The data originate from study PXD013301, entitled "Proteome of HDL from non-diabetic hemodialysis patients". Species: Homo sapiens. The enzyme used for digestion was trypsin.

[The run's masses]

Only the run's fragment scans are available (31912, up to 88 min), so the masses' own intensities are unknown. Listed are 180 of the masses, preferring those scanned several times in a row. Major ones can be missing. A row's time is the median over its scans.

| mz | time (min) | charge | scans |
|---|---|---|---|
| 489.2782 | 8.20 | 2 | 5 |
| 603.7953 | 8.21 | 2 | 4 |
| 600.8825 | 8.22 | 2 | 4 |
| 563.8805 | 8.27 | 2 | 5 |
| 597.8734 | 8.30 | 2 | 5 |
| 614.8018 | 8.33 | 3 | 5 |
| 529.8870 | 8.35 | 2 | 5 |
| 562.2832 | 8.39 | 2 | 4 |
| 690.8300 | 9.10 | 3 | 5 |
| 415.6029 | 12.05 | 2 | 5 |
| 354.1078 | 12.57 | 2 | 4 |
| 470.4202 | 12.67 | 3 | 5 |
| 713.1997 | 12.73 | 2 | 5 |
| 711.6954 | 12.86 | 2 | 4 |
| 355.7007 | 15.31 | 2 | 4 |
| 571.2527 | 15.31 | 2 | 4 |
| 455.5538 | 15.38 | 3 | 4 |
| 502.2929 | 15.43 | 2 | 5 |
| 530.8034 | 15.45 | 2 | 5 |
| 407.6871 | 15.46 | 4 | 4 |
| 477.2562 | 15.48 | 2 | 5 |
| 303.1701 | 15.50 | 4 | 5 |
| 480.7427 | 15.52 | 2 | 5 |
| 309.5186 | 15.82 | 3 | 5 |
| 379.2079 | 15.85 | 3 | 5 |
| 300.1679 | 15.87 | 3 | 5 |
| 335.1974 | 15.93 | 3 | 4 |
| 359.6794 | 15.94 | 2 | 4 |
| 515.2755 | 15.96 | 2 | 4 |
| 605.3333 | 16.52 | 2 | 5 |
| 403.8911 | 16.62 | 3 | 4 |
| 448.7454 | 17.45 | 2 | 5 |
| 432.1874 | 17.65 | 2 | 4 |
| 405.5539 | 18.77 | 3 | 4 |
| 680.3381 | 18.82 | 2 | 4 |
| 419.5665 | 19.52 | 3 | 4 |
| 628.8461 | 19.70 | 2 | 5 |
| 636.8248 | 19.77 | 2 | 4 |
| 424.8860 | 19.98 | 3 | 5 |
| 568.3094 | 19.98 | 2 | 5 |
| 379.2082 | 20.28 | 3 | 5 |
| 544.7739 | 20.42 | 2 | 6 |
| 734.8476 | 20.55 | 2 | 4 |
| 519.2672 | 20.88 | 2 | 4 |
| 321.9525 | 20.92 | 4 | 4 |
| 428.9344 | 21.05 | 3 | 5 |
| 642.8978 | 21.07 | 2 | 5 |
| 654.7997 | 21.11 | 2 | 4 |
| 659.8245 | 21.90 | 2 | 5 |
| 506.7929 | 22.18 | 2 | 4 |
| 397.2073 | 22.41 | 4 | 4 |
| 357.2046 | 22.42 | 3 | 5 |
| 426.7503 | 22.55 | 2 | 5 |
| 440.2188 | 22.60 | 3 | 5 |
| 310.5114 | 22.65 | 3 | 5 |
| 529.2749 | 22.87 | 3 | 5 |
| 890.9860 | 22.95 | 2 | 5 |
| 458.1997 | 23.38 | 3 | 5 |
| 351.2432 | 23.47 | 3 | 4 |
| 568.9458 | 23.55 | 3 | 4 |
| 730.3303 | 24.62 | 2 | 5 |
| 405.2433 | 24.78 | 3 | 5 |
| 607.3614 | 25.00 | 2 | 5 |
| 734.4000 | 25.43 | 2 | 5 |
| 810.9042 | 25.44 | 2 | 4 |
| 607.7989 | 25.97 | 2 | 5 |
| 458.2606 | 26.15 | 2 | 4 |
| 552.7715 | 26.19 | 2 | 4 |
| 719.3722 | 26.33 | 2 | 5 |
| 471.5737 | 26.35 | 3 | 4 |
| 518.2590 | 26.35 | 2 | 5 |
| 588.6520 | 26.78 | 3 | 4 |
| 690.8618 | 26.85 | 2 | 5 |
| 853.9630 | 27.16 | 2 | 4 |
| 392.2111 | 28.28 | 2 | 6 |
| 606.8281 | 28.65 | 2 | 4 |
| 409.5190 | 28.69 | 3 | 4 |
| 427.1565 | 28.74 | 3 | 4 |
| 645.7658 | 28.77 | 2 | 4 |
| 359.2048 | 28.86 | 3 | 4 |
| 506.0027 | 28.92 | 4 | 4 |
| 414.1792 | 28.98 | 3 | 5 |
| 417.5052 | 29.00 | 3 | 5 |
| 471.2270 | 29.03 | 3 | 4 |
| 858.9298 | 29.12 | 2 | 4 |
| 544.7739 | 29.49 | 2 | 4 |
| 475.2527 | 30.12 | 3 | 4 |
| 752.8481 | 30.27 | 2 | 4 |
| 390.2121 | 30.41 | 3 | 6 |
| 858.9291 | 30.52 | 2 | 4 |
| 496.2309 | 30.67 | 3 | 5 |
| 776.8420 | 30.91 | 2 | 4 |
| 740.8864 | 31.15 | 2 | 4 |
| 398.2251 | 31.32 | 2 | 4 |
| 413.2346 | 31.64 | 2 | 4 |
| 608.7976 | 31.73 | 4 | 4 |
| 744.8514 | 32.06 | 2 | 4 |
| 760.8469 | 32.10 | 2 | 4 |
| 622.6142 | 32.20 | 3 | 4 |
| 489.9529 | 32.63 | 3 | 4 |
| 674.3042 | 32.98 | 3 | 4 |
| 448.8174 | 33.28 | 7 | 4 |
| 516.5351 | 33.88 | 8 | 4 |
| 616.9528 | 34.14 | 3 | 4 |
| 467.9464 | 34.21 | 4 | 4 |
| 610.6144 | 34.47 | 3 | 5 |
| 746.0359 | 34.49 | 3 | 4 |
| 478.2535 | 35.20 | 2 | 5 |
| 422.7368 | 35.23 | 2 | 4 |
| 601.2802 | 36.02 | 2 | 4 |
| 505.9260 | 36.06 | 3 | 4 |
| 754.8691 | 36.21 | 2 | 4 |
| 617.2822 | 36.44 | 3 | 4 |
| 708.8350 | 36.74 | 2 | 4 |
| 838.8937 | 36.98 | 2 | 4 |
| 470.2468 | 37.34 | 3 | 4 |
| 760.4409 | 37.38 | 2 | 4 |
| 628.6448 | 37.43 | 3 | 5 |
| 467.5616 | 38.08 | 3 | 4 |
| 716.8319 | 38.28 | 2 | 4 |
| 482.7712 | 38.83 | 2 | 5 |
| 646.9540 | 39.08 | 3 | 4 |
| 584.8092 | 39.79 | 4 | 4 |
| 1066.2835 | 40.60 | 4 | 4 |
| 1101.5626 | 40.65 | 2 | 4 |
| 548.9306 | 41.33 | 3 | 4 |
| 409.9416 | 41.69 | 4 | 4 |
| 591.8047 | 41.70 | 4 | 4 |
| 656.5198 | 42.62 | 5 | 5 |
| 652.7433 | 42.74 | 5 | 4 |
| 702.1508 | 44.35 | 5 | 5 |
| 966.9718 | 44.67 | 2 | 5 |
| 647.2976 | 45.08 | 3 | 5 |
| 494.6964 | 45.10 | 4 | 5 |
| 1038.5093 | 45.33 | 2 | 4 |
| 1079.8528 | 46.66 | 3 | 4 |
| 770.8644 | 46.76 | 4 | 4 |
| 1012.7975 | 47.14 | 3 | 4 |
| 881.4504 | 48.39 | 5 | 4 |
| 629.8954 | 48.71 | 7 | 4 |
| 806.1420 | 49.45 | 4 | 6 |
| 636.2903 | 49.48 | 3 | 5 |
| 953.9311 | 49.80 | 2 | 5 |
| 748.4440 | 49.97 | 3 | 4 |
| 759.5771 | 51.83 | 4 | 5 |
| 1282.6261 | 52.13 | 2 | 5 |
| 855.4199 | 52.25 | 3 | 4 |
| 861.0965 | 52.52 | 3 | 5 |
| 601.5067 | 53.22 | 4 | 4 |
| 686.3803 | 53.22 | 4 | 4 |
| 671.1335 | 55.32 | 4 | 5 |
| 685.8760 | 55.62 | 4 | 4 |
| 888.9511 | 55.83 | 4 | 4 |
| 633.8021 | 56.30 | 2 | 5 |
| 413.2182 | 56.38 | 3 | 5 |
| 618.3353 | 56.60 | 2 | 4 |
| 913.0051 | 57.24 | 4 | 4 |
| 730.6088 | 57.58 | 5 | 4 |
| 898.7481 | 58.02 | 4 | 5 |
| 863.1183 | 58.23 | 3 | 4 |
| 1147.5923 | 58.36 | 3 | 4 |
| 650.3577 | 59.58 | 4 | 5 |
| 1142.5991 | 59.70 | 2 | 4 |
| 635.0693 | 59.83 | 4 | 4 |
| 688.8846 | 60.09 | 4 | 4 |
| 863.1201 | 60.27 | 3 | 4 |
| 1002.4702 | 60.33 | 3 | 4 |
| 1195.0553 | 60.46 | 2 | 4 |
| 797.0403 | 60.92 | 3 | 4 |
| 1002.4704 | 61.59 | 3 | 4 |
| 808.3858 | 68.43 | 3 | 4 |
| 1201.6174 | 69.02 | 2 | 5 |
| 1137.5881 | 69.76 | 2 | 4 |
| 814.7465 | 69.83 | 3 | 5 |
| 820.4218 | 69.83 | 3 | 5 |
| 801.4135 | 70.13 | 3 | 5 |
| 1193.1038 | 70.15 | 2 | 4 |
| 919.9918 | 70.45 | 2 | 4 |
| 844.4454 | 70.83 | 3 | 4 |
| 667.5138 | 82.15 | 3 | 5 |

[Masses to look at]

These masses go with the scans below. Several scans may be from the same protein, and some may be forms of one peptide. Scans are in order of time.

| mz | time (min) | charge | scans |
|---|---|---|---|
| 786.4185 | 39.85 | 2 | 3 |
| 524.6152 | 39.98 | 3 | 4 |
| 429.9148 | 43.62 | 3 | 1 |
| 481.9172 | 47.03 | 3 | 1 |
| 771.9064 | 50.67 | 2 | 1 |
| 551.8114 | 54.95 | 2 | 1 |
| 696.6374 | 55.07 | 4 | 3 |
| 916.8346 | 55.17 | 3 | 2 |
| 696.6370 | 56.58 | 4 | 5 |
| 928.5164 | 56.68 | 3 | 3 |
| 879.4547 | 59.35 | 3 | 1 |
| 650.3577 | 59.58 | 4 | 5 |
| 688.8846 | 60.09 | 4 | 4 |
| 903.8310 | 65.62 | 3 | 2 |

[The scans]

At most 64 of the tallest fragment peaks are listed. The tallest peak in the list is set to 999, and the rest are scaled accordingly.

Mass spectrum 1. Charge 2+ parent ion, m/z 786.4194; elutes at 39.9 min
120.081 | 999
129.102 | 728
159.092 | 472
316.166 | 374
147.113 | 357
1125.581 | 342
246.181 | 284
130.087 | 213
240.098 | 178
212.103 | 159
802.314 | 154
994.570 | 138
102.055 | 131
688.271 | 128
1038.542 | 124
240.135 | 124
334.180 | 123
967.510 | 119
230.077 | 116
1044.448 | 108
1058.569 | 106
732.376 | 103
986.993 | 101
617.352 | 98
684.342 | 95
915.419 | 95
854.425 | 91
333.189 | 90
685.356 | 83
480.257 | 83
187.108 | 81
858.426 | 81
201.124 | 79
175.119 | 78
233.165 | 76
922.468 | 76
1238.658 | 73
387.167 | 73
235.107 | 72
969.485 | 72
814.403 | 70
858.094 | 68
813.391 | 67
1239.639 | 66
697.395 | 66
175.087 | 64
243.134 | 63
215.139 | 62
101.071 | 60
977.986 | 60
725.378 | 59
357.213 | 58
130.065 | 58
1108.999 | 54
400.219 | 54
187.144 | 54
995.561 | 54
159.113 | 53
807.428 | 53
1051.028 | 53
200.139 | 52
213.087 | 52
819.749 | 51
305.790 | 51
Leading candidate: VSFLSALEEYTK[+57.0215]K - 0.40; alternatively VSFLSALEE[+57.0215]YTKK - 0.30
The site of the modification is ambiguous.
Protein: Apolipoprotein A-I (APOA1, P02647), if the peptide is right
What each peak is (top candidate):
120.081 | 999 "immonium F"
129.102 | 728 "y1-H2O"
159.092 | 472 "unknown"
316.166 | 374 "b3-H2O"
147.113 | 357 "y1"
1125.581 | 342 "y9"
246.181 | 284 "unknown"
130.087 | 213 "y1-NH3"
240.098 | 178 "unknown"
212.103 | 159 "unknown"
802.314 | 154 "unknown"
994.570 | 138 "unknown"
102.055 | 131 "immonium E"
688.271 | 128 "unknown"
1038.542 | 124 "y8"
240.135 | 124 "unknown"
334.180 | 123 "b3"
967.510 | 119 "y7"
230.077 | 116 "unknown"
1044.448 | 108 "unknown"
1058.569 | 106 "unknown"
732.376 | 103 "unknown"
986.993 | 101 "unknown"
617.352 | 98 "unknown"
684.342 | 95 "unknown"
915.419 | 95 "unknown"
854.425 | 91 "y6"
333.189 | 90 "unknown"
685.356 | 83 "unknown"
480.257 | 83 "unknown"
187.108 | 81 "b2"
858.426 | 81 "unknown"
201.124 | 79 "unknown"
175.119 | 78 "unknown"
233.165 | 76 "unknown"
922.468 | 76 "unknown"
1238.658 | 73 "y10"
387.167 | 73 "unknown"
235.107 | 72 "unknown"
969.485 | 72 "unknown"
814.403 | 70 "unknown"
858.094 | 68 "unknown"
813.391 | 67 "unknown"
1239.639 | 66 "unknown"
697.395 | 66 "unknown"
175.087 | 64 "unknown"
243.134 | 63 "unknown"
215.139 | 62 "unknown"
101.071 | 60 "unknown"
977.986 | 60 "unknown"
725.378 | 59 "y5"
357.213 | 58 "unknown"
130.065 | 58 "unknown"
1108.999 | 54 "unknown"
400.219 | 54 "unknown"
187.144 | 54 "unknown"
995.561 | 54 "unknown"
159.113 | 53 "a2"
807.428 | 53 "unknown"
1051.028 | 53 "unknown"
200.139 | 52 "unknown"
213.087 | 52 "unknown"
819.749 | 51 "unknown"
305.790 | 51 "unknown"

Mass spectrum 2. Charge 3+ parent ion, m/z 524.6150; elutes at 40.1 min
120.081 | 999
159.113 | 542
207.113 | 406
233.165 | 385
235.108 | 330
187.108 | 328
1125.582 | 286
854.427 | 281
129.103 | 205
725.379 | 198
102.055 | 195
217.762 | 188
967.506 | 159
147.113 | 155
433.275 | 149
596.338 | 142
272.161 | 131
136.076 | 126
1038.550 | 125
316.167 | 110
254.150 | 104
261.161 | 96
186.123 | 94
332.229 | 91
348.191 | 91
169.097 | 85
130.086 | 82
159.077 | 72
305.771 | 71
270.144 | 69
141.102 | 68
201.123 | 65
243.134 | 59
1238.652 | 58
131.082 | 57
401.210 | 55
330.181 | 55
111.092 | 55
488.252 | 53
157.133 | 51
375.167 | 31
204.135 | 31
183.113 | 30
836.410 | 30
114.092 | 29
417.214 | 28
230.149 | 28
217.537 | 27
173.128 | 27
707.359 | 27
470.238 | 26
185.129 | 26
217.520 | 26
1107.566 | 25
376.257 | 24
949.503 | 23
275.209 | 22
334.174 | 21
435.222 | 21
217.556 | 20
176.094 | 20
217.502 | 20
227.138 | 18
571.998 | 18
Leading candidate: VSFLSALEEYTK[+57.0215]K - 0.75
Protein: Apolipoprotein A-I (APOA1, P02647), if the peptide is right
What each peak is:
120.081 | 999 "immonium F"
159.113 | 542 "a2"
207.113 | 406 "internal SF-CO"
233.165 | 385 "internal FL-CO"
235.108 | 330 "internal SF"
187.108 | 328 "b2"
1125.582 | 286 "y9"
854.427 | 281 "y6"
129.103 | 205 "y1-H2O"
725.379 | 198 "y5"
102.055 | 195 "immonium E"
217.762 | 188 "unknown"
967.506 | 159 "y7"
147.113 | 155 "y1"
433.275 | 149 "y3"
596.338 | 142 "y4"
272.161 | 131 "internal LSA"
136.076 | 126 "immonium Y"
1038.550 | 125 "y8"
316.167 | 110 "b3-H2O"
254.150 | 104 "internal LSA-H2O"
261.161 | 96 "internal FL"
186.123 | 94 "unknown"
332.229 | 91 "y2"
348.191 | 91 "internal SFL"
169.097 | 85 "b2-H2O"
130.086 | 82 "y1-NH3"
159.077 | 72 "internal SA"
305.771 | 71 "unknown"
270.144 | 69 "unknown"
141.102 | 68 "unknown"
201.123 | 65 "internal LS"
243.134 | 59 "internal LE"
1238.652 | 58 "y10"
131.082 | 57 "internal SA-CO"
401.210 | 55 "unknown"
330.181 | 55 "internal SFL-H2O"
111.092 | 55 "unknown"
488.252 | 53 "unknown"
157.133 | 51 "internal AL-CO"
375.167 | 31 "unknown"
204.135 | 31 "unknown"
183.113 | 30 "internal LS-H2O"
836.410 | 30 "y6-H2O"
114.092 | 29 "unknown"
417.214 | 28 "unknown"
230.149 | 28 "unknown"
217.537 | 27 "unknown"
173.128 | 27 "internal LS-CO"
707.359 | 27 "y5-H2O"
470.238 | 26 "unknown"
185.129 | 26 "internal AL"
217.520 | 26 "unknown"
1107.566 | 25 "y9-H2O"
376.257 | 24 "unknown"
949.503 | 23 "y7-H2O"
275.209 | 22 "unknown"
334.174 | 21 "b3"
435.222 | 21 "internal SFLS"
217.556 | 20 "unknown"
176.094 | 20 "unknown"
217.502 | 20 "unknown"
227.138 | 18 "unknown"
571.998 | 18 "unknown"

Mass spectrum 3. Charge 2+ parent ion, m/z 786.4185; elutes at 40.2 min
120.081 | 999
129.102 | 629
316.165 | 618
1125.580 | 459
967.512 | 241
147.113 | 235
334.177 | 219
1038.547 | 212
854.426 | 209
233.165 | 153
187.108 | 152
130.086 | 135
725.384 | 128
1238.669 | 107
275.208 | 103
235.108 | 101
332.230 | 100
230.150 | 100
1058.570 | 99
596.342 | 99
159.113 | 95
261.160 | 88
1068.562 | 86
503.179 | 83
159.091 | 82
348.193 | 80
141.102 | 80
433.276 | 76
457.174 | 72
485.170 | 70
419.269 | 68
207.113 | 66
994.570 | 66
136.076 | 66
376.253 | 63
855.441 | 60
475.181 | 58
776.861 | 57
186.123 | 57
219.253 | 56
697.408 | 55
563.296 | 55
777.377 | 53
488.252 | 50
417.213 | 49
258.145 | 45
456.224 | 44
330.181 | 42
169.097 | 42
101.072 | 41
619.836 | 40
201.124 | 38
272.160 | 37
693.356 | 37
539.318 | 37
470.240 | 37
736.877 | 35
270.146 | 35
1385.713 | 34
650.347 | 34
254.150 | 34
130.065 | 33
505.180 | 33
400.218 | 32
Leading candidate: VSFLSALEEYTK[+57.0215]K - 0.60; alternatively VSFLSALEE[+57.0215]YTKK - 0.10
The site of the modification is ambiguous.
Protein: Apolipoprotein A-I (APOA1, P02647), if the peptide is right
What each peak is (top candidate):
120.081 | 999 "immonium F"
129.102 | 629 "y1-H2O"
316.165 | 618 "b3-H2O"
1125.580 | 459 "y9"
967.512 | 241 "y7"
147.113 | 235 "y1"
334.177 | 219 "b3"
1038.547 | 212 "y8"
854.426 | 209 "y6"
233.165 | 153 "internal FL-CO"
187.108 | 152 "b2"
130.086 | 135 "y1-NH3"
725.384 | 128 "y5"
1238.669 | 107 "y10"
275.208 | 103 "unknown"
235.108 | 101 "internal SF"
332.230 | 100 "y2"
230.150 | 100 "unknown"
1058.570 | 99 "unknown"
596.342 | 99 "y4"
159.113 | 95 "a2"
261.160 | 88 "internal FL"
1068.562 | 86 "unknown"
503.179 | 83 "unknown"
159.091 | 82 "unknown"
348.193 | 80 "internal SFL"
141.102 | 80 "unknown"
433.276 | 76 "y3"
457.174 | 72 "unknown"
485.170 | 70 "unknown"
419.269 | 68 "unknown"
207.113 | 66 "internal SF-CO"
994.570 | 66 "unknown"
136.076 | 66 "immonium Y"
376.253 | 63 "unknown"
855.441 | 60 "unknown"
475.181 | 58 "unknown"
776.861 | 57 "unknown"
186.123 | 57 "unknown"
219.253 | 56 "unknown"
697.408 | 55 "unknown"
563.296 | 55 "y9²⁺"
777.377 | 53 "unknown"
488.252 | 50 "unknown"
417.213 | 49 "unknown"
258.145 | 45 "unknown"
456.224 | 44 "unknown"
330.181 | 42 "internal SFL-H2O"
169.097 | 42 "b2-H2O"
101.072 | 41 "unknown"
619.836 | 40 "y10²⁺"
201.124 | 38 "internal LS"
272.160 | 37 "internal LSA"
693.356 | 37 "unknown"
539.318 | 37 "unknown"
470.240 | 37 "unknown"
736.877 | 35 "unknown"
270.146 | 35 "unknown"
1385.713 | 34 "unknown"
650.347 | 34 "unknown"
254.150 | 34 "internal LSA-H2O"
130.065 | 33 "unknown"
505.180 | 33 "unknown"
400.218 | 32 "unknown"

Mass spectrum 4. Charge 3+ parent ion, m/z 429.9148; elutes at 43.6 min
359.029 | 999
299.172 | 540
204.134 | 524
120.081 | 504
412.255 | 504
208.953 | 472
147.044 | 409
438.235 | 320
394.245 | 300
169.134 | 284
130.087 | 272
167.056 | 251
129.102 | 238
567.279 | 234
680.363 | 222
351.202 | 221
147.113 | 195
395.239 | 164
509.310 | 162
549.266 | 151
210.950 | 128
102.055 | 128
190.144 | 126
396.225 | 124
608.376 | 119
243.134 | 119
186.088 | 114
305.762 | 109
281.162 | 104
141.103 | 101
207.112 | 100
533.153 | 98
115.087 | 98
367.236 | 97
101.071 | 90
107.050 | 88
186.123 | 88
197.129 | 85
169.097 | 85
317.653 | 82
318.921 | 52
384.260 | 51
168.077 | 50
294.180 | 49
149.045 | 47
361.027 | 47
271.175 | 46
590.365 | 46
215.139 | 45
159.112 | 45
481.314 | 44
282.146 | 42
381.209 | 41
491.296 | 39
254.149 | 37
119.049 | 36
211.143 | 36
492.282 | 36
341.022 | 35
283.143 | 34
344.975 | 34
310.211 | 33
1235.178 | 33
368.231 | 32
Leading candidate: QGLLPVLE[+57.0215]SFK - 0.50
Protein: Apolipoprotein A-I (APOA1, P02647), if the peptide is right
What each peak is:
359.029 | 999 "unknown"
299.172 | 540 "b3"
204.134 | 524 "unknown"
120.081 | 504 "immonium F"
412.255 | 504 "b4"
208.953 | 472 "unknown"
147.044 | 409 "unknown"
438.235 | 320 "unknown"
394.245 | 300 "b4-H2O"
169.134 | 284 "unknown"
130.087 | 272 "y1-NH3"
167.056 | 251 "unknown"
129.102 | 238 "y1-H2O"
567.279 | 234 "y4"
680.363 | 222 "y5"
351.202 | 221 "unknown"
147.113 | 195 "y1"
395.239 | 164 "unknown"
509.310 | 162 "b5"
549.266 | 151 "y4-H2O"
210.950 | 128 "unknown"
102.055 | 128 "unknown"
190.144 | 126 "unknown"
396.225 | 124 "unknown"
608.376 | 119 "b6"
243.134 | 119 "unknown"
186.088 | 114 "b2"
305.762 | 109 "unknown"
281.162 | 104 "b3-H2O"
141.103 | 101 "unknown"
207.112 | 100 "unknown"
533.153 | 98 "unknown"
115.087 | 98 "unknown"
367.236 | 97 "unknown"
101.071 | 90 "a1"
107.050 | 88 "unknown"
186.123 | 88 "unknown"
197.129 | 85 "unknown"
169.097 | 85 "unknown"
317.653 | 82 "unknown"
318.921 | 52 "unknown"
384.260 | 51 "a4"
168.077 | 50 "b2-H2O"
294.180 | 49 "y2"
149.045 | 47 "unknown"
361.027 | 47 "unknown"
271.175 | 46 "a3"
590.365 | 46 "b6-H2O"
215.139 | 45 "unknown"
159.112 | 45 "unknown"
481.314 | 44 "a5"
282.146 | 42 "b3-NH3"
381.209 | 41 "y3"
491.296 | 39 "b5-H2O"
254.149 | 37 "unknown"
119.049 | 36 "unknown"
211.143 | 36 "unknown"
492.282 | 36 "b5-NH3"
341.022 | 35 "unknown"
283.143 | 34 "unknown"
344.975 | 34 "unknown"
310.211 | 33 "internal LPV"
1235.178 | 33 "unknown"
368.231 | 32 "unknown"

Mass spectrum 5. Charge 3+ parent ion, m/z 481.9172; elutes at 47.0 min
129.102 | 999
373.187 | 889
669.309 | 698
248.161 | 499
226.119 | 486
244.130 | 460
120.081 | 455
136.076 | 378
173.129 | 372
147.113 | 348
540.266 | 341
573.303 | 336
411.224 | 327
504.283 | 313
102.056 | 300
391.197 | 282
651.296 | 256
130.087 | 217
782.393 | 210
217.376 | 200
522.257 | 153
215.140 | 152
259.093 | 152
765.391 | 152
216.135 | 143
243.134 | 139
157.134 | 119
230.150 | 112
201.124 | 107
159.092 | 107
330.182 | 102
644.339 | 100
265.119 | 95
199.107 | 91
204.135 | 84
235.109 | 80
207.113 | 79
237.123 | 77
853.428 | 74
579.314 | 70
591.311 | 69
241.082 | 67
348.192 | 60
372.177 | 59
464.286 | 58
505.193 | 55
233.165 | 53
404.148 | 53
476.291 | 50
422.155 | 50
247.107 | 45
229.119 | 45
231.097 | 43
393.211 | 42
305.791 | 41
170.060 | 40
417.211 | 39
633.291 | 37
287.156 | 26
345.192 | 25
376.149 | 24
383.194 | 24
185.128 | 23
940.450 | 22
Leading candidate: [+57.0215]-VSFLSALEEYTK - 0.75
Protein: Apolipoprotein A-I (APOA1, P02647), if the peptide is right
What each peak is:
129.102 | 999 "a1"
373.187 | 889 "b3-H2O"
669.309 | 698 "y5"
248.161 | 499 "y2"
226.119 | 486 "b2-H2O"
244.130 | 460 "b2"
120.081 | 455 "immonium F"
136.076 | 378 "immonium Y"
173.129 | 372 "internal LS-CO"
147.113 | 348 "y1"
540.266 | 341 "y4"
573.303 | 336 "b5-H2O"
411.224 | 327 "y3"
504.283 | 313 "b4"
102.056 | 300 "immonium E"
391.197 | 282 "b3"
651.296 | 256 "y5-H2O"
130.087 | 217 "y1-NH3"
782.393 | 210 "y6"
217.376 | 200 "unknown"
522.257 | 153 "y4-H2O"
215.140 | 152 "internal LE-CO"
259.093 | 152 "internal EE"
765.391 | 152 "unknown"
216.135 | 143 "a2"
243.134 | 139 "internal LE"
157.134 | 119 "internal AL-CO"
230.150 | 112 "y2-H2O"
201.124 | 107 "internal LS"
159.092 | 107 "unknown"
330.182 | 102 "internal SFL-H2O"
644.339 | 100 "unknown"
265.119 | 95 "internal YT"
199.107 | 91 "unknown"
204.135 | 84 "unknown"
235.109 | 80 "internal SF"
207.113 | 79 "internal SF-CO"
237.123 | 77 "internal YT-CO"
853.428 | 74 "y7"
579.314 | 70 "unknown"
591.311 | 69 "b5"
241.082 | 67 "internal EE-H2O"
348.192 | 60 "internal SFL"
372.177 | 59 "internal LEE"
464.286 | 58 "unknown"
505.193 | 55 "unknown"
233.165 | 53 "unknown"
404.148 | 53 "internal EEY-H2O"
476.291 | 50 "a4"
422.155 | 50 "internal EEY"
247.107 | 45 "internal YT-H2O"
229.119 | 45 "unknown"
231.097 | 43 "internal EE-CO"
393.211 | 42 "y3-H2O"
305.791 | 41 "unknown"
170.060 | 40 "unknown"
417.211 | 39 "unknown"
633.291 | 37 "unknown"
287.156 | 26 "unknown"
345.192 | 25 "unknown"
376.149 | 24 "unknown"
383.194 | 24 "unknown"
185.128 | 23 "internal AL"
940.450 | 22 "unknown"

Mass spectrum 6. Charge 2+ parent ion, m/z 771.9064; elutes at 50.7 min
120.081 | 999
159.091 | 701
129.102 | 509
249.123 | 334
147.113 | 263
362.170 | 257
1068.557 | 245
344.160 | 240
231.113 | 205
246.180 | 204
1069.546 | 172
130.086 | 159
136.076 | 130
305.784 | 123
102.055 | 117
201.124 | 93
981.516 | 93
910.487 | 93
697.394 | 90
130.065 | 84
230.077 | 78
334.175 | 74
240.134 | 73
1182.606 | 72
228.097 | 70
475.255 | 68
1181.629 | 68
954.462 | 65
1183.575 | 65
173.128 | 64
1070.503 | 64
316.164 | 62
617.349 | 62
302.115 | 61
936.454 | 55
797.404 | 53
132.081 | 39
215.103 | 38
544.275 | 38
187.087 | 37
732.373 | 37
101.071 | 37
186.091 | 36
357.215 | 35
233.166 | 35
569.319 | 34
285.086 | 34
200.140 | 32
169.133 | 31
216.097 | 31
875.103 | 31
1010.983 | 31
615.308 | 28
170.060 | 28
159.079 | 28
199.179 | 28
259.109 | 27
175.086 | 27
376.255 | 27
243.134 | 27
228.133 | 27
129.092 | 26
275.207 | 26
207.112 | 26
Leading candidate: [+27.9949]-VSFLSALEEYTKK - 0.50; alternatively VS[+27.9949]FLSALEEYTKK - 0.35
The site of the modification is ambiguous.
Protein: Apolipoprotein A-I (APOA1, P02647)
What each peak is (top candidate):
120.081 | 999 "immonium F"
159.091 | 701 "unknown"
129.102 | 509 "y1-H2O"
249.123 | 334 "unknown"
147.113 | 263 "y1"
362.170 | 257 "b3"
1068.557 | 245 "y9"
344.160 | 240 "b3-H2O"
231.113 | 205 "unknown"
246.180 | 204 "unknown"
1069.546 | 172 "unknown"
130.086 | 159 "y1-NH3"
136.076 | 130 "immonium Y"
305.784 | 123 "unknown"
102.055 | 117 "immonium E"
201.124 | 93 "internal LS"
981.516 | 93 "y8"
910.487 | 93 "y7"
697.394 | 90 "unknown"
130.065 | 84 "unknown"
230.077 | 78 "unknown"
334.175 | 74 "a3"
240.134 | 73 "unknown"
1182.606 | 72 "unknown"
228.097 | 70 "unknown"
475.255 | 68 "b4"
1181.629 | 68 "y10"
954.462 | 65 "unknown"
1183.575 | 65 "unknown"
173.128 | 64 "internal LS-CO"
1070.503 | 64 "unknown"
316.164 | 62 "unknown"
617.349 | 62 "unknown"
302.115 | 61 "unknown"
936.454 | 55 "unknown"
797.404 | 53 "y6"
132.081 | 39 "unknown"
215.103 | 38 "b2"
544.275 | 38 "b5-H2O"
187.087 | 37 "unknown"
732.373 | 37 "unknown"
101.071 | 37 "unknown"
186.091 | 36 "unknown"
357.215 | 35 "unknown"
233.166 | 35 "unknown"
569.319 | 34 "unknown"
285.086 | 34 "unknown"
200.140 | 32 "unknown"
169.133 | 31 "unknown"
216.097 | 31 "unknown"
875.103 | 31 "unknown"
1010.983 | 31 "unknown"
615.308 | 28 "b6-H2O"
170.060 | 28 "unknown"
159.079 | 28 "unknown"
199.179 | 28 "unknown"
259.109 | 27 "unknown"
175.086 | 27 "unknown"
376.255 | 27 "y3"
243.134 | 27 "internal LE"
228.133 | 27 "unknown"
129.092 | 26 "unknown"
275.207 | 26 "y2"
207.112 | 26 "unknown"

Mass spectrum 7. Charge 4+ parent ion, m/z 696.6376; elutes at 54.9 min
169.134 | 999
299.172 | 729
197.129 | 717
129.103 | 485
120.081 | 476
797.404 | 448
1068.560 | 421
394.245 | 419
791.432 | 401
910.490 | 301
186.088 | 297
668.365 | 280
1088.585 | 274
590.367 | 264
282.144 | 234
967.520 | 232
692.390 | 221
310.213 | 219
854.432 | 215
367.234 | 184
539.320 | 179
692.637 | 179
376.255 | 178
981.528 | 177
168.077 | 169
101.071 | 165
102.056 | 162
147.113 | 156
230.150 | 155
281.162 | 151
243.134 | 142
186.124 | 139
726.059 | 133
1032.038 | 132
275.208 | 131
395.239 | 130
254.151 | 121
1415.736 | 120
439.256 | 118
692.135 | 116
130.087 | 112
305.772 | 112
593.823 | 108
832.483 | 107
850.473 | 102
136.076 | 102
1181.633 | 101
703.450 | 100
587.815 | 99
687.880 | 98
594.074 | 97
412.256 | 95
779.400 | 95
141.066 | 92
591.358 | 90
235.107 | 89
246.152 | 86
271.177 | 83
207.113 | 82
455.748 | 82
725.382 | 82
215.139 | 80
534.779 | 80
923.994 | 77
Leading candidate: QGLLPVLESFK[+57.0215]VSFLSALEEYTKK - 0.70
Protein: Apolipoprotein A-I (APOA1, P02647), if the peptide is right
What each peak is:
169.134 | 999 "internal PV-CO"
299.172 | 729 "b3"
197.129 | 717 "internal PV"
129.103 | 485 "y1-H2O"
120.081 | 476 "immonium F"
797.404 | 448 "y6"
1068.560 | 421 "y9"
394.245 | 419 "b4-H2O"
791.432 | 401 "y20³⁺"
910.490 | 301 "y7"
186.088 | 297 "b2"
668.365 | 280 "y5"
1088.585 | 274 "y18²⁺"
590.367 | 264 "b6-H2O"
282.144 | 234 "b3-NH3"
967.520 | 232 "y16²⁺"
692.390 | 221 "p-H2O⁴⁺ M+1"
310.213 | 219 "internal LPV"
854.432 | 215 "unknown"
367.234 | 184 "unknown"
539.320 | 179 "y4"
692.637 | 179 "p-H2O⁴⁺ M+2"
376.255 | 178 "y3"
981.528 | 177 "y8"
168.077 | 169 "b2-H2O"
101.071 | 165 "a1"
102.056 | 162 "immonium E"
147.113 | 156 "y1"
230.150 | 155 "internal TK"
281.162 | 151 "b3-H2O"
243.134 | 142 "internal LE"
186.124 | 139 "unknown"
726.059 | 133 "y18³⁺"
1032.038 | 132 "y17²⁺"
275.208 | 131 "y2"
395.239 | 130 "unknown"
254.151 | 121 "unknown"
1415.736 | 120 "y12"
439.256 | 118 "internal PVLE"
692.135 | 116 "p-H2O⁴⁺"
130.087 | 112 "y1-NH3"
305.772 | 112 "unknown"
593.823 | 108 "unknown"
832.483 | 107 "unknown"
850.473 | 102 "y14²⁺"
136.076 | 102 "immonium Y"
1181.633 | 101 "y10"
703.450 | 100 "b7-H2O"
587.815 | 99 "unknown"
687.880 | 98 "unknown"
594.074 | 97 "unknown"
412.256 | 95 "b4"
779.400 | 95 "y6-H2O"
141.066 | 92 "unknown"
591.358 | 90 "b6-NH3"
235.107 | 89 "internal SF"
246.152 | 86 "unknown"
271.177 | 83 "a3"
207.113 | 82 "internal SF-CO"
455.748 | 82 "y7²⁺"
725.382 | 82 "unknown"
215.139 | 80 "internal LE-CO"
534.779 | 80 "y9²⁺"
923.994 | 77 "y15²⁺"

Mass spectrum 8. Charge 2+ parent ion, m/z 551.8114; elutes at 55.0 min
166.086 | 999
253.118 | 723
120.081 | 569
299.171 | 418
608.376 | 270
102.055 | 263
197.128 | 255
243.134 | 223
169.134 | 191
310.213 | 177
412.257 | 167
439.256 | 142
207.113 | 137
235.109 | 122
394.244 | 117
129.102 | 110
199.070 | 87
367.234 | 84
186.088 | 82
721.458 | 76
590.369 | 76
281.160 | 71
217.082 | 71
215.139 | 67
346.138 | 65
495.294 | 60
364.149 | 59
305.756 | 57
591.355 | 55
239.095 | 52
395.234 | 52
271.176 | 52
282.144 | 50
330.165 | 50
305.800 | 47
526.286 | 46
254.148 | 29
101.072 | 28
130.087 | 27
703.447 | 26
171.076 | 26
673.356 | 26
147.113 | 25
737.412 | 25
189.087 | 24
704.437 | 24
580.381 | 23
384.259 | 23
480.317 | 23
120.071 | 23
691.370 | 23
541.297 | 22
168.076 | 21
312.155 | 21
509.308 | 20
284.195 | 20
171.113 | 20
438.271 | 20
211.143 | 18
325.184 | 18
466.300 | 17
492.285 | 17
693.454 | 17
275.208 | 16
Leading candidate: QGLLPVLESF - 0.99
Protein: Apolipoprotein A-I (APOA1, P02647)
What each peak is:
166.086 | 999 "y1"
253.118 | 723 "y2"
120.081 | 569 "immonium F"
299.171 | 418 "b3"
608.376 | 270 "b6"
102.055 | 263 "immonium E"
197.128 | 255 "internal PV"
243.134 | 223 "internal LE"
169.134 | 191 "internal PV-CO"
310.213 | 177 "internal LPV"
412.257 | 167 "b4"
439.256 | 142 "internal PVLE"
207.113 | 137 "unknown"
235.109 | 122 "y2-H2O"
394.244 | 117 "b4-H2O"
129.102 | 110 "unknown"
199.070 | 87 "internal ES-H2O"
367.234 | 84 "unknown"
186.088 | 82 "b2"
721.458 | 76 "b7"
590.369 | 76 "b6-H2O"
281.160 | 71 "b3-H2O"
217.082 | 71 "internal ES"
215.139 | 67 "internal LE-CO"
346.138 | 65 "unknown"
495.294 | 60 "unknown"
364.149 | 59 "y3-H2O"
305.756 | 57 "unknown"
591.355 | 55 "b6-NH3"
239.095 | 52 "unknown"
395.234 | 52 "unknown"
271.176 | 52 "a3"
282.144 | 50 "b3-NH3"
330.165 | 50 "internal LES"
305.800 | 47 "unknown"
526.286 | 46 "internal PVLES"
254.148 | 29 "unknown"
101.072 | 28 "a1"
130.087 | 27 "unknown"
703.447 | 26 "b7-H2O"
171.076 | 26 "unknown"
673.356 | 26 "y6-H2O"
147.113 | 25 "unknown"
737.412 | 25 "unknown"
189.087 | 24 "internal ES-CO"
704.437 | 24 "b7-NH3"
580.381 | 23 "a6"
384.259 | 23 "a4"
480.317 | 23 "unknown"
120.071 | 23 "unknown"
691.370 | 23 "y6"
541.297 | 22 "unknown"
168.076 | 21 "b2-H2O"
312.155 | 21 "internal LES-H2O"
509.308 | 20 "b5"
284.195 | 20 "internal GLL"
171.113 | 20 "internal GL"
438.271 | 20 "unknown"
211.143 | 18 "internal LP"
325.184 | 18 "unknown"
466.300 | 17 "unknown"
492.285 | 17 "b5-NH3"
693.454 | 17 "unknown"
275.208 | 16 "unknown"

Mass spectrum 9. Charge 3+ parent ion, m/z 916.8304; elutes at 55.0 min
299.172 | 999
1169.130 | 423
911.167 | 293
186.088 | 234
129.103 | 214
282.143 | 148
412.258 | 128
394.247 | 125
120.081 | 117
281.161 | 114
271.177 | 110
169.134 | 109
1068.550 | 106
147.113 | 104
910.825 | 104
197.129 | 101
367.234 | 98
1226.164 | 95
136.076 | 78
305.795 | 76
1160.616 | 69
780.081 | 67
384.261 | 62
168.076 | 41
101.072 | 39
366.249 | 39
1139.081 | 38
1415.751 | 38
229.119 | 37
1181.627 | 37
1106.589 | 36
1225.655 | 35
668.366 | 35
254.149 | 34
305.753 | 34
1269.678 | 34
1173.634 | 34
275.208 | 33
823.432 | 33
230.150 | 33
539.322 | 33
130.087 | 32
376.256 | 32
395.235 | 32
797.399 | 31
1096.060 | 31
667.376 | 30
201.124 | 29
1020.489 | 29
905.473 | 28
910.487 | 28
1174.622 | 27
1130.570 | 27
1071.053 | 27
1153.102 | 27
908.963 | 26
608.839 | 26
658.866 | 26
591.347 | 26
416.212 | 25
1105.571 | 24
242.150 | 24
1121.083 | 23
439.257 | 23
Relative to scan 8, this peptide measures about 1645.86 Da heavier. Recurring here: that scan's b2, b3 and b4.
Leading candidate: QGLLPVLESFKVSFLSALEEYTKK with a sodium ion in place of a proton (+21.982 Da) (unlocalised) - 0.90
Protein: Apolipoprotein A-I (APOA1, P02647)
What each peak is:
299.172 | 999 "b3"
1169.130 | 423 "y20²⁺"
911.167 | 293 "p-NH3³⁺"
186.088 | 234 "b2"
129.103 | 214 "y1-H2O"
282.143 | 148 "b3-NH3"
412.258 | 128 "b4"
394.247 | 125 "b4-H2O"
120.081 | 117 "immonium F"
281.161 | 114 "b3-H2O"
271.177 | 110 "a3"
169.134 | 109 "internal PV-CO"
1068.550 | 106 "y9"
147.113 | 104 "y1"
910.825 | 104 "p-H2O³⁺"
197.129 | 101 "internal PV"
367.234 | 98 "unknown"
1226.164 | 95 "y21²⁺ M+1"
136.076 | 78 "immonium Y"
305.795 | 76 "unknown"
1160.616 | 69 "y20-NH3²⁺"
780.081 | 67 "unknown"
384.261 | 62 "a4"
168.076 | 41 "b2-H2O"
101.072 | 39 "a1"
366.249 | 39 "unknown"
1139.081 | 38 "unknown"
1415.751 | 38 "y12"
229.119 | 37 "unknown"
1181.627 | 37 "y10"
1106.589 | 36 "b10"
1225.655 | 35 "y21²⁺"
668.366 | 35 "y5"
254.149 | 34 "unknown"
305.753 | 34 "unknown"
1269.678 | 34 "unknown"
1173.634 | 34 "unknown"
275.208 | 33 "y2"
823.432 | 33 "unknown"
230.150 | 33 "internal TK"
539.322 | 33 "y4"
130.087 | 32 "y1-NH3"
376.256 | 32 "y3"
395.235 | 32 "b4-NH3"
797.399 | 31 "y6"
1096.060 | 31 "unknown"
667.376 | 30 "b12²⁺"
201.124 | 29 "internal LS"
1020.489 | 29 "unknown"
905.473 | 28 "unknown"
910.487 | 28 "y7"
1174.622 | 27 "unknown"
1130.570 | 27 "unknown"
1071.053 | 27 "y18²⁺"
1153.102 | 27 "unknown"
908.963 | 26 "unknown"
608.839 | 26 "b11-H2O²⁺"
658.866 | 26 "b12-NH3²⁺"
591.347 | 26 "b6-NH3"
416.212 | 25 "unknown"
1105.571 | 24 "b20²⁺"
242.150 | 24 "unknown"
1121.083 | 23 "unknown"
439.257 | 23 "unknown"

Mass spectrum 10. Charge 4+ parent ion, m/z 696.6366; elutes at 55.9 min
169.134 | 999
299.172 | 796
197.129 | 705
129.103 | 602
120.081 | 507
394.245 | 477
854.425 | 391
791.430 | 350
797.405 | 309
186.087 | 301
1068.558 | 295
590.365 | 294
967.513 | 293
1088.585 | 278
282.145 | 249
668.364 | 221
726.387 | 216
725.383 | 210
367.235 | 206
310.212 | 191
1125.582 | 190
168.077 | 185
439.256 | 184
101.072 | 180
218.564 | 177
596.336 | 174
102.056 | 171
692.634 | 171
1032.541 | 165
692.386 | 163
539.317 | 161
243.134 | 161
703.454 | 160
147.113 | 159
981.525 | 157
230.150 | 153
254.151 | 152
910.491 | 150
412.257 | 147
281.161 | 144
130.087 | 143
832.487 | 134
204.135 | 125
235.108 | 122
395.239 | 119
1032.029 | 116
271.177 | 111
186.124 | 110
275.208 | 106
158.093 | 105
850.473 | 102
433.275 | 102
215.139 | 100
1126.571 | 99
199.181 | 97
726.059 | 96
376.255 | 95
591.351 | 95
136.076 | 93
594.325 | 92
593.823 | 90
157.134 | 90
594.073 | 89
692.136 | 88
Against scan 9, this peptide measures about 35.05 Da heavier. The peaks in common include that scan's y1, y2, y3, y4, y5, y6, y7 and y9. Moved by the same mass, divided by the ion's charge: that scan's y18²⁺ to 1088.585.
Leading candidate: QGLLPVLESFK[+57.0215]VSFLSALEEYTKK - 0.65
Protein: Apolipoprotein A-I (APOA1, P02647), if the peptide is right
What each peak is:
169.134 | 999 "internal PV-CO"
299.172 | 796 "b3"
197.129 | 705 "internal PV"
129.103 | 602 "y1-H2O"
120.081 | 507 "immonium F"
394.245 | 477 "b4-H2O"
854.425 | 391 "unknown"
791.430 | 350 "y20³⁺"
797.405 | 309 "y6"
186.087 | 301 "b2"
1068.558 | 295 "y9"
590.365 | 294 "b6-H2O"
967.513 | 293 "y16²⁺"
1088.585 | 278 "y18²⁺"
282.145 | 249 "b3-NH3"
668.364 | 221 "y5"
726.387 | 216 "y18³⁺ M+1"
725.383 | 210 "unknown"
367.235 | 206 "unknown"
310.212 | 191 "internal LPV"
1125.582 | 190 "unknown"
168.077 | 185 "b2-H2O"
439.256 | 184 "internal PVLE"
101.072 | 180 "a1"
218.564 | 177 "unknown"
596.336 | 174 "unknown"
102.056 | 171 "immonium E"
692.634 | 171 "p-NH3⁴⁺ M+1"
1032.541 | 165 "unknown"
692.386 | 163 "p-NH3⁴⁺"
539.317 | 161 "y4"
243.134 | 161 "internal LE"
703.454 | 160 "b7-H2O"
147.113 | 159 "y1"
981.525 | 157 "y8"
230.150 | 153 "internal TK"
254.151 | 152 "unknown"
910.491 | 150 "y7"
412.257 | 147 "b4"
281.161 | 144 "b3-H2O"
130.087 | 143 "y1-NH3"
832.487 | 134 "b8-H2O"
204.135 | 125 "unknown"
235.108 | 122 "internal SF"
395.239 | 119 "unknown"
1032.029 | 116 "y17²⁺"
271.177 | 111 "a3"
186.124 | 110 "unknown"
275.208 | 106 "y2"
158.093 | 105 "a2"
850.473 | 102 "y14²⁺"
433.275 | 102 "unknown"
215.139 | 100 "internal LE-CO"
1126.571 | 99 "unknown"
199.181 | 97 "unknown"
726.059 | 96 "y18³⁺"
376.255 | 95 "y3"
591.351 | 95 "b6-NH3"
136.076 | 93 "immonium Y"
594.325 | 92 "unknown"
593.823 | 90 "unknown"
157.134 | 90 "unknown"
594.073 | 89 "unknown"
692.136 | 88 "p-H2O⁴⁺"

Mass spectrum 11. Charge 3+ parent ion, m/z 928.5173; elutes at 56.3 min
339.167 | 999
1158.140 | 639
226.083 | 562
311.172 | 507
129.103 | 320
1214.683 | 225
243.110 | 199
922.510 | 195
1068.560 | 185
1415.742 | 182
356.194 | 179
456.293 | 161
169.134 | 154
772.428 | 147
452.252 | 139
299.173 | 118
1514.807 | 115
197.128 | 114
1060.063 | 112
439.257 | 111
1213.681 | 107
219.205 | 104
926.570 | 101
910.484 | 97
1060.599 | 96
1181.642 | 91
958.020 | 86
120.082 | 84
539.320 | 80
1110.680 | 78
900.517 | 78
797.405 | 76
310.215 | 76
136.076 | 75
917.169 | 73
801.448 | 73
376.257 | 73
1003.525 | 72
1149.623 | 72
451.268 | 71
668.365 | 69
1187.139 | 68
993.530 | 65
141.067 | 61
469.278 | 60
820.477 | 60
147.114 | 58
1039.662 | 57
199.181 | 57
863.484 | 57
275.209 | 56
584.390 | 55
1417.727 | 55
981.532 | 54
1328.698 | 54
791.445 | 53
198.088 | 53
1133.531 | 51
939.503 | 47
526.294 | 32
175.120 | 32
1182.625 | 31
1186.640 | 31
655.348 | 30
Leading candidate: [+57.0215]-QGLLPVLESFKVSFLSALEEYTKK - 0.50
Protein: Apolipoprotein A-I (APOA1, P02647), if the peptide is right
What each peak is:
339.167 | 999 "b3-NH3"
1158.140 | 639 "y20²⁺"
226.083 | 562 "b2-NH3"
311.172 | 507 "unknown"
129.103 | 320 "y1-H2O"
1214.683 | 225 "y21²⁺"
243.110 | 199 "b2"
922.510 | 195 "p-H2O³⁺"
1068.560 | 185 "y9"
1415.742 | 182 "y12"
356.194 | 179 "b3"
456.293 | 161 "unknown"
169.134 | 154 "internal PV-CO"
772.428 | 147 "unknown"
452.252 | 139 "b4-NH3"
299.173 | 118 "unknown"
1514.807 | 115 "y13"
197.128 | 114 "internal PV"
1060.063 | 112 "y18²⁺"
439.257 | 111 "internal PVLE"
1213.681 | 107 "unknown"
219.205 | 104 "unknown"
926.570 | 101 "unknown"
910.484 | 97 "y7"
1060.599 | 96 "unknown"
1181.642 | 91 "y10"
958.020 | 86 "unknown"
120.082 | 84 "immonium F"
539.320 | 80 "y4"
1110.680 | 78 "unknown"
900.517 | 78 "unknown"
797.405 | 76 "y6"
310.215 | 76 "internal LPV"
136.076 | 75 "immonium Y"
917.169 | 73 "unknown"
801.448 | 73 "unknown"
376.257 | 73 "y3"
1003.525 | 72 "y17²⁺"
1149.623 | 72 "y20-NH3²⁺"
451.268 | 71 "b4-H2O"
668.365 | 69 "y5"
1187.139 | 68 "unknown"
993.530 | 65 "unknown"
141.067 | 61 "unknown"
469.278 | 60 "b4"
820.477 | 60 "unknown"
147.114 | 58 "y1"
1039.662 | 57 "unknown"
199.181 | 57 "unknown"
863.484 | 57 "unknown"
275.209 | 56 "y2"
584.390 | 55 "unknown"
1417.727 | 55 "unknown"
981.532 | 54 "y8"
1328.698 | 54 "y11"
791.445 | 53 "unknown"
198.088 | 53 "unknown"
1133.531 | 51 "unknown"
939.503 | 47 "unknown"
526.294 | 32 "unknown"
175.120 | 32 "unknown"
1182.625 | 31 "unknown"
1186.640 | 31 "unknown"
655.348 | 30 "unknown"

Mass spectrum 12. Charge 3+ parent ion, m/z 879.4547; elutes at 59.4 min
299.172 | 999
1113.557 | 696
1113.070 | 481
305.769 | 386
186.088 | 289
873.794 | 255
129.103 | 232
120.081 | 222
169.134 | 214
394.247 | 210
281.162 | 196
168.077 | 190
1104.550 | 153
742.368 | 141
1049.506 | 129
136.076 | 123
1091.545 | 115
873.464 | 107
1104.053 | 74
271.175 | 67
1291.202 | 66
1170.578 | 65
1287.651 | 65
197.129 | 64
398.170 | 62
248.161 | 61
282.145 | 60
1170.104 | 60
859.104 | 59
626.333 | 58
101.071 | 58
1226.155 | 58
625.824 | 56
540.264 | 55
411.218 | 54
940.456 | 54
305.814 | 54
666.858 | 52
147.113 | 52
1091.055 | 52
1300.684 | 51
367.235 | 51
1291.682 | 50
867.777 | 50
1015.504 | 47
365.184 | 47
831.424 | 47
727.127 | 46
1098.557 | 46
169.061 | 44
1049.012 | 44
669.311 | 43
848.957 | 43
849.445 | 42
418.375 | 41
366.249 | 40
Compared with scan 9, this peptide measures about 112.13 Da lighter. The peaks in common include scan 9's b2, b3 and y1. Shifted by that mass, divided by the ion's charge: scan 9's y20²⁺ to 1113.070 (y19²⁺ here).
Leading candidate: QGLLPVLESFKVSFLSALEEYTK with a calcium ion in place of two protons (+37.947 Da) (unlocalised) - 0.90
Protein: Apolipoprotein A-I (APOA1, P02647)
What each peak is:
299.172 | 999 "b3"
1113.557 | 696 "b20²⁺"
1113.070 | 481 "y19²⁺"
305.769 | 386 "unknown"
186.088 | 289 "b2"
873.794 | 255 "p-NH3³⁺"
129.103 | 232 "y1-H2O"
120.081 | 222 "immonium F"
169.134 | 214 "internal PV-CO"
394.247 | 210 "b4-H2O"
281.162 | 196 "b3-H2O"
168.077 | 190 "b2-H2O"
1104.550 | 153 "b10-H2O"
742.368 | 141 "unknown"
1049.506 | 129 "unknown"
136.076 | 123 "immonium Y"
1091.545 | 115 "unknown"
873.464 | 107 "p-H2O³⁺"
1104.053 | 74 "y19-H2O²⁺"
271.175 | 67 "a3"
1291.202 | 66 "unknown"
1170.578 | 65 "unknown"
1287.651 | 65 "y11"
197.129 | 64 "internal PV"
398.170 | 62 "unknown"
248.161 | 61 "y2"
282.145 | 60 "b3-NH3"
1170.104 | 60 "unknown"
859.104 | 59 "unknown"
626.333 | 58 "unknown"
101.071 | 58 "a1"
1226.155 | 58 "y21²⁺"
625.824 | 56 "b11²⁺"
540.264 | 55 "y4"
411.218 | 54 "y3"
940.456 | 54 "y8"
305.814 | 54 "unknown"
666.858 | 52 "b12-NH3²⁺"
147.113 | 52 "y1"
1091.055 | 52 "unknown"
1300.684 | 51 "unknown"
367.235 | 51 "unknown"
1291.682 | 50 "unknown"
867.777 | 50 "unknown"
1015.504 | 47 "unknown"
365.184 | 47 "unknown"
831.424 | 47 "unknown"
727.127 | 46 "unknown"
1098.557 | 46 "unknown"
169.061 | 44 "b2-NH3"
1049.012 | 44 "unknown"
669.311 | 43 "y5"
848.957 | 43 "b15²⁺"
849.445 | 42 "unknown"
418.375 | 41 "unknown"
366.249 | 40 "unknown"

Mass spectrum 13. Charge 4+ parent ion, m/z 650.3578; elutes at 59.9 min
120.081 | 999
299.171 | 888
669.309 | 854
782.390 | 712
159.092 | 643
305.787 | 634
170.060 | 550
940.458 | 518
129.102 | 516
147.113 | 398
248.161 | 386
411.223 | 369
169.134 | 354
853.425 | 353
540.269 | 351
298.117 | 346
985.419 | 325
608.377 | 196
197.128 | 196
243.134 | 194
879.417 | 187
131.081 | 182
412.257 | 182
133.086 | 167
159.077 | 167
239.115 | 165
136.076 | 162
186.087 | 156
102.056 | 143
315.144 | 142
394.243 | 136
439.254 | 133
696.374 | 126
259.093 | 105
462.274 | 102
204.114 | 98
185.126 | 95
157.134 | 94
Relative to scan 12, this peptide measures about 37.94 Da lighter. The peaks in common include that scan's b2, b3, y1, y2, y3, y4, y5 and y8.
Leading candidate: QGLLPVLESFKVSFLSALEEYTK - 0.99
Protein: Apolipoprotein A-I (APOA1, P02647)
What each peak is:
120.081 | 999 "immonium F"
299.171 | 888 "b3"
669.309 | 854 "y5"
782.390 | 712 "y6"
159.092 | 643 "unknown"
305.787 | 634 "unknown"
170.060 | 550 "unknown"
940.458 | 518 "y8"
129.102 | 516 "y1-H2O"
147.113 | 398 "y1"
248.161 | 386 "y2"
411.223 | 369 "y3"
169.134 | 354 "internal PV-CO"
853.425 | 353 "y7"
540.269 | 351 "y4"
298.117 | 346 "unknown"
985.419 | 325 "unknown"
608.377 | 196 "b6"
197.128 | 196 "internal PV"
243.134 | 194 "internal LE"
879.417 | 187 "unknown"
131.081 | 182 "internal SA-CO"
412.257 | 182 "b4"
133.086 | 167 "unknown"
159.077 | 167 "internal SA"
239.115 | 165 "unknown"
136.076 | 162 "immonium Y"
186.087 | 156 "b2"
102.056 | 143 "immonium E"
315.144 | 142 "unknown"
394.243 | 136 "b4-H2O"
439.254 | 133 "internal PVLE"
696.374 | 126 "unknown"
259.093 | 105 "internal EE"
462.274 | 102 "internal SFKV"
204.114 | 98 "unknown"
185.126 | 95 "internal AL"
157.134 | 94 "internal AL-CO"

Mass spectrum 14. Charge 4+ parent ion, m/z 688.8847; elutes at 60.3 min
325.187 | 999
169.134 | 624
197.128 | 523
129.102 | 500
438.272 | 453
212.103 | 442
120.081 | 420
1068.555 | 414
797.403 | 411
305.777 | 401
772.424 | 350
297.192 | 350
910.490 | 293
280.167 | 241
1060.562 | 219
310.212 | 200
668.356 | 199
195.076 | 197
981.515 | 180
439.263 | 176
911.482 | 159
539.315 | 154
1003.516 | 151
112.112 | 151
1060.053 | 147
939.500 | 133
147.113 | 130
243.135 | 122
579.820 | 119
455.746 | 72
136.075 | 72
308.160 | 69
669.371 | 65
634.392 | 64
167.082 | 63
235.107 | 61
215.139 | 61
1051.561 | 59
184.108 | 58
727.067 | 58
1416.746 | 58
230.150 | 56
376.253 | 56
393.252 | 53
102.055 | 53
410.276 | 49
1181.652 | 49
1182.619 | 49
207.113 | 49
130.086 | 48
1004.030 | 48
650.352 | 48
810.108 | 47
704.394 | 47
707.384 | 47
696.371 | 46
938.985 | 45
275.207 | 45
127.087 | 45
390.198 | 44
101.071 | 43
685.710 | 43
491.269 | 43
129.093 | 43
Against scan 9, the neutral mass is about 4.04 Da heavier. Recurring here: that scan's y2, y3, y4, y5, y6, y7, y9 and y10.
Leading candidate: [+26.0157]-QGLLPVLESFKVSFLSALEEYTKK - 0.90
Protein: Apolipoprotein A-I (APOA1, P02647)
What each peak is:
325.187 | 999 "b3"
169.134 | 624 "internal PV-CO"
197.128 | 523 "internal PV"
129.102 | 500 "y1-H2O"
438.272 | 453 "b4"
212.103 | 442 "b2"
120.081 | 420 "immonium F"
1068.555 | 414 "y9"
797.403 | 411 "y6"
305.777 | 401 "unknown"
772.424 | 350 "y20³⁺"
297.192 | 350 "a3"
910.490 | 293 "y7"
280.167 | 241 "unknown"
1060.562 | 219 "y18²⁺ M+1"
310.212 | 200 "internal LPV"
668.356 | 199 "y5"
195.076 | 197 "b2-NH3"
981.515 | 180 "y8"
439.263 | 176 "unknown"
911.482 | 159 "unknown"
539.315 | 154 "y4"
1003.516 | 151 "y17²⁺"
112.112 | 151 "unknown"
1060.053 | 147 "y18²⁺"
939.500 | 133 "unknown"
147.113 | 130 "y1"
243.135 | 122 "internal LE"
579.820 | 119 "unknown"
455.746 | 72 "y7²⁺"
136.075 | 72 "immonium Y"
308.160 | 69 "b3-NH3"
669.371 | 65 "unknown"
634.392 | 64 "b6"
167.082 | 63 "unknown"
235.107 | 61 "internal SF"
215.139 | 61 "internal LE-CO"
1051.561 | 59 "y18-NH3²⁺"
184.108 | 58 "a2"
727.067 | 58 "unknown"
1416.746 | 58 "unknown"
230.150 | 56 "internal TK"
376.253 | 56 "y3"
393.252 | 53 "unknown"
102.055 | 53 "immonium E"
410.276 | 49 "a4"
1181.652 | 49 "y10"
1182.619 | 49 "unknown"
207.113 | 49 "internal SF-CO"
130.086 | 48 "y1-NH3"
1004.030 | 48 "unknown"
650.352 | 48 "y5-H2O"
810.108 | 47 "y21³⁺"
704.394 | 47 "b13-NH3²⁺"
707.384 | 47 "unknown"
696.371 | 46 "unknown"
938.985 | 45 "unknown"
275.207 | 45 "y2"
127.087 | 45 "a1"
390.198 | 44 "y6-H2O²⁺"
101.071 | 43 "immonium Q"
685.710 | 43 "unknown"
491.269 | 43 "y8²⁺"
129.093 | 43 "unknown"

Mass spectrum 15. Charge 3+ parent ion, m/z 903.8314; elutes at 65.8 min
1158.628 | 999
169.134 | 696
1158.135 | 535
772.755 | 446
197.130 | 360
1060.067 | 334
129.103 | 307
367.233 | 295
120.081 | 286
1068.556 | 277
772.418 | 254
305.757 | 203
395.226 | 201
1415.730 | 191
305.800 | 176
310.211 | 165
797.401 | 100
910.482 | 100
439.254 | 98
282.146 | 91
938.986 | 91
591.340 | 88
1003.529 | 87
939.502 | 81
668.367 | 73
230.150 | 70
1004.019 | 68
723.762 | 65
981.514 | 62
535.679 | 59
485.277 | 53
Against scan 9, this peptide measures about 39.00 Da lighter. The peaks in common include scan 9's y5, y6, y7, y9 and y12.
Leading candidate: [-17.0265]-QGLLPVLESFKVSFLSALEEYTKK - 0.90
Protein: Apolipoprotein A-I (APOA1, P02647)
What each peak is:
1158.628 | 999 "b21-H2O²⁺"
169.134 | 696 "internal PV-CO"
1158.135 | 535 "y20²⁺"
772.755 | 446 "unknown"
197.130 | 360 "internal PV"
1060.067 | 334 "y18²⁺"
129.103 | 307 "y1-H2O"
367.233 | 295 "a4"
120.081 | 286 "immonium F"
1068.556 | 277 "y9"
772.418 | 254 "unknown"
305.757 | 203 "unknown"
395.226 | 201 "b4"
1415.730 | 191 "y12"
305.800 | 176 "unknown"
310.211 | 165 "internal LPV"
797.401 | 100 "y6"
910.482 | 100 "y7"
439.254 | 98 "internal PVLE"
282.146 | 91 "b3"
938.986 | 91 "unknown"
591.340 | 88 "b6"
1003.529 | 87 "y17²⁺"
939.502 | 81 "unknown"
668.367 | 73 "y5"
230.150 | 70 "internal TK"
1004.019 | 68 "unknown"
723.762 | 65 "unknown"
981.514 | 62 "y8"
535.679 | 59 "unknown"
485.277 | 53 "unknown"

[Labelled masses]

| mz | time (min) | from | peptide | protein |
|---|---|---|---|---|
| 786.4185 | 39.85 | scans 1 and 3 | VSFLSALEEYTK[+57.0215]K (uncertain) | APOA1, if the peptide is right |
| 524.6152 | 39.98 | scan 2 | VSFLSALEEYTK[+57.0215]K (uncertain) | APOA1, if the peptide is right |
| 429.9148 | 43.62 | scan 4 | QGLLPVLE[+57.0215]SFK (uncertain) | APOA1, if the peptide is right |
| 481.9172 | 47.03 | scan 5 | [+57.0215]-VSFLSALEEYTK (uncertain) | APOA1, if the peptide is right |
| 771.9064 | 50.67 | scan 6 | [+27.9949]-VSFLSALEEYTKK (site uncertain) | APOA1 |
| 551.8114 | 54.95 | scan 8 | QGLLPVLESF | APOA1 |
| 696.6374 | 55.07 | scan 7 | QGLLPVLESFK[+57.0215]VSFLSALEEYTKK (uncertain) | APOA1, if the peptide is right |
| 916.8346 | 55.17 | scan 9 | QGLLPVLESFKVSFLSALEEYTKK, carrying a sodium ion in place of a proton (+21.982 Da) at an undetermined site | APOA1 |
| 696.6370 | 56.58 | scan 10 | QGLLPVLESFK[+57.0215]VSFLSALEEYTKK (uncertain) | APOA1, if the peptide is right |
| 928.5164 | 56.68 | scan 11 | [+57.0215]-QGLLPVLESFKVSFLSALEEYTKK (only a guess) | APOA1, if the peptide is right |
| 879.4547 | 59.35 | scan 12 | QGLLPVLESFKVSFLSALEEYTK and a calcium ion in place of two protons (+37.947 Da), position not fixed by the fragments | APOA1 |
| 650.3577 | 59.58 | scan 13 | QGLLPVLESFKVSFLSALEEYTK | APOA1 |
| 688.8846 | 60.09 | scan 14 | [+26.0157]-QGLLPVLESFKVSFLSALEEYTKK | APOA1 |
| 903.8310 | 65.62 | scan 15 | [-17.0265]-QGLLPVLESFKVSFLSALEEYTKK | APOA1 |

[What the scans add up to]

- Scans 6, 8, 9, 12, 13, 14 and 15: 4 peptides of Apolipoprotein A-I (APOA1, P02647). These scans cover residues 240-263 of its 267 residues. Scans 1, 2, 3, 4, 5, 7, 10 and 11 may belong here too.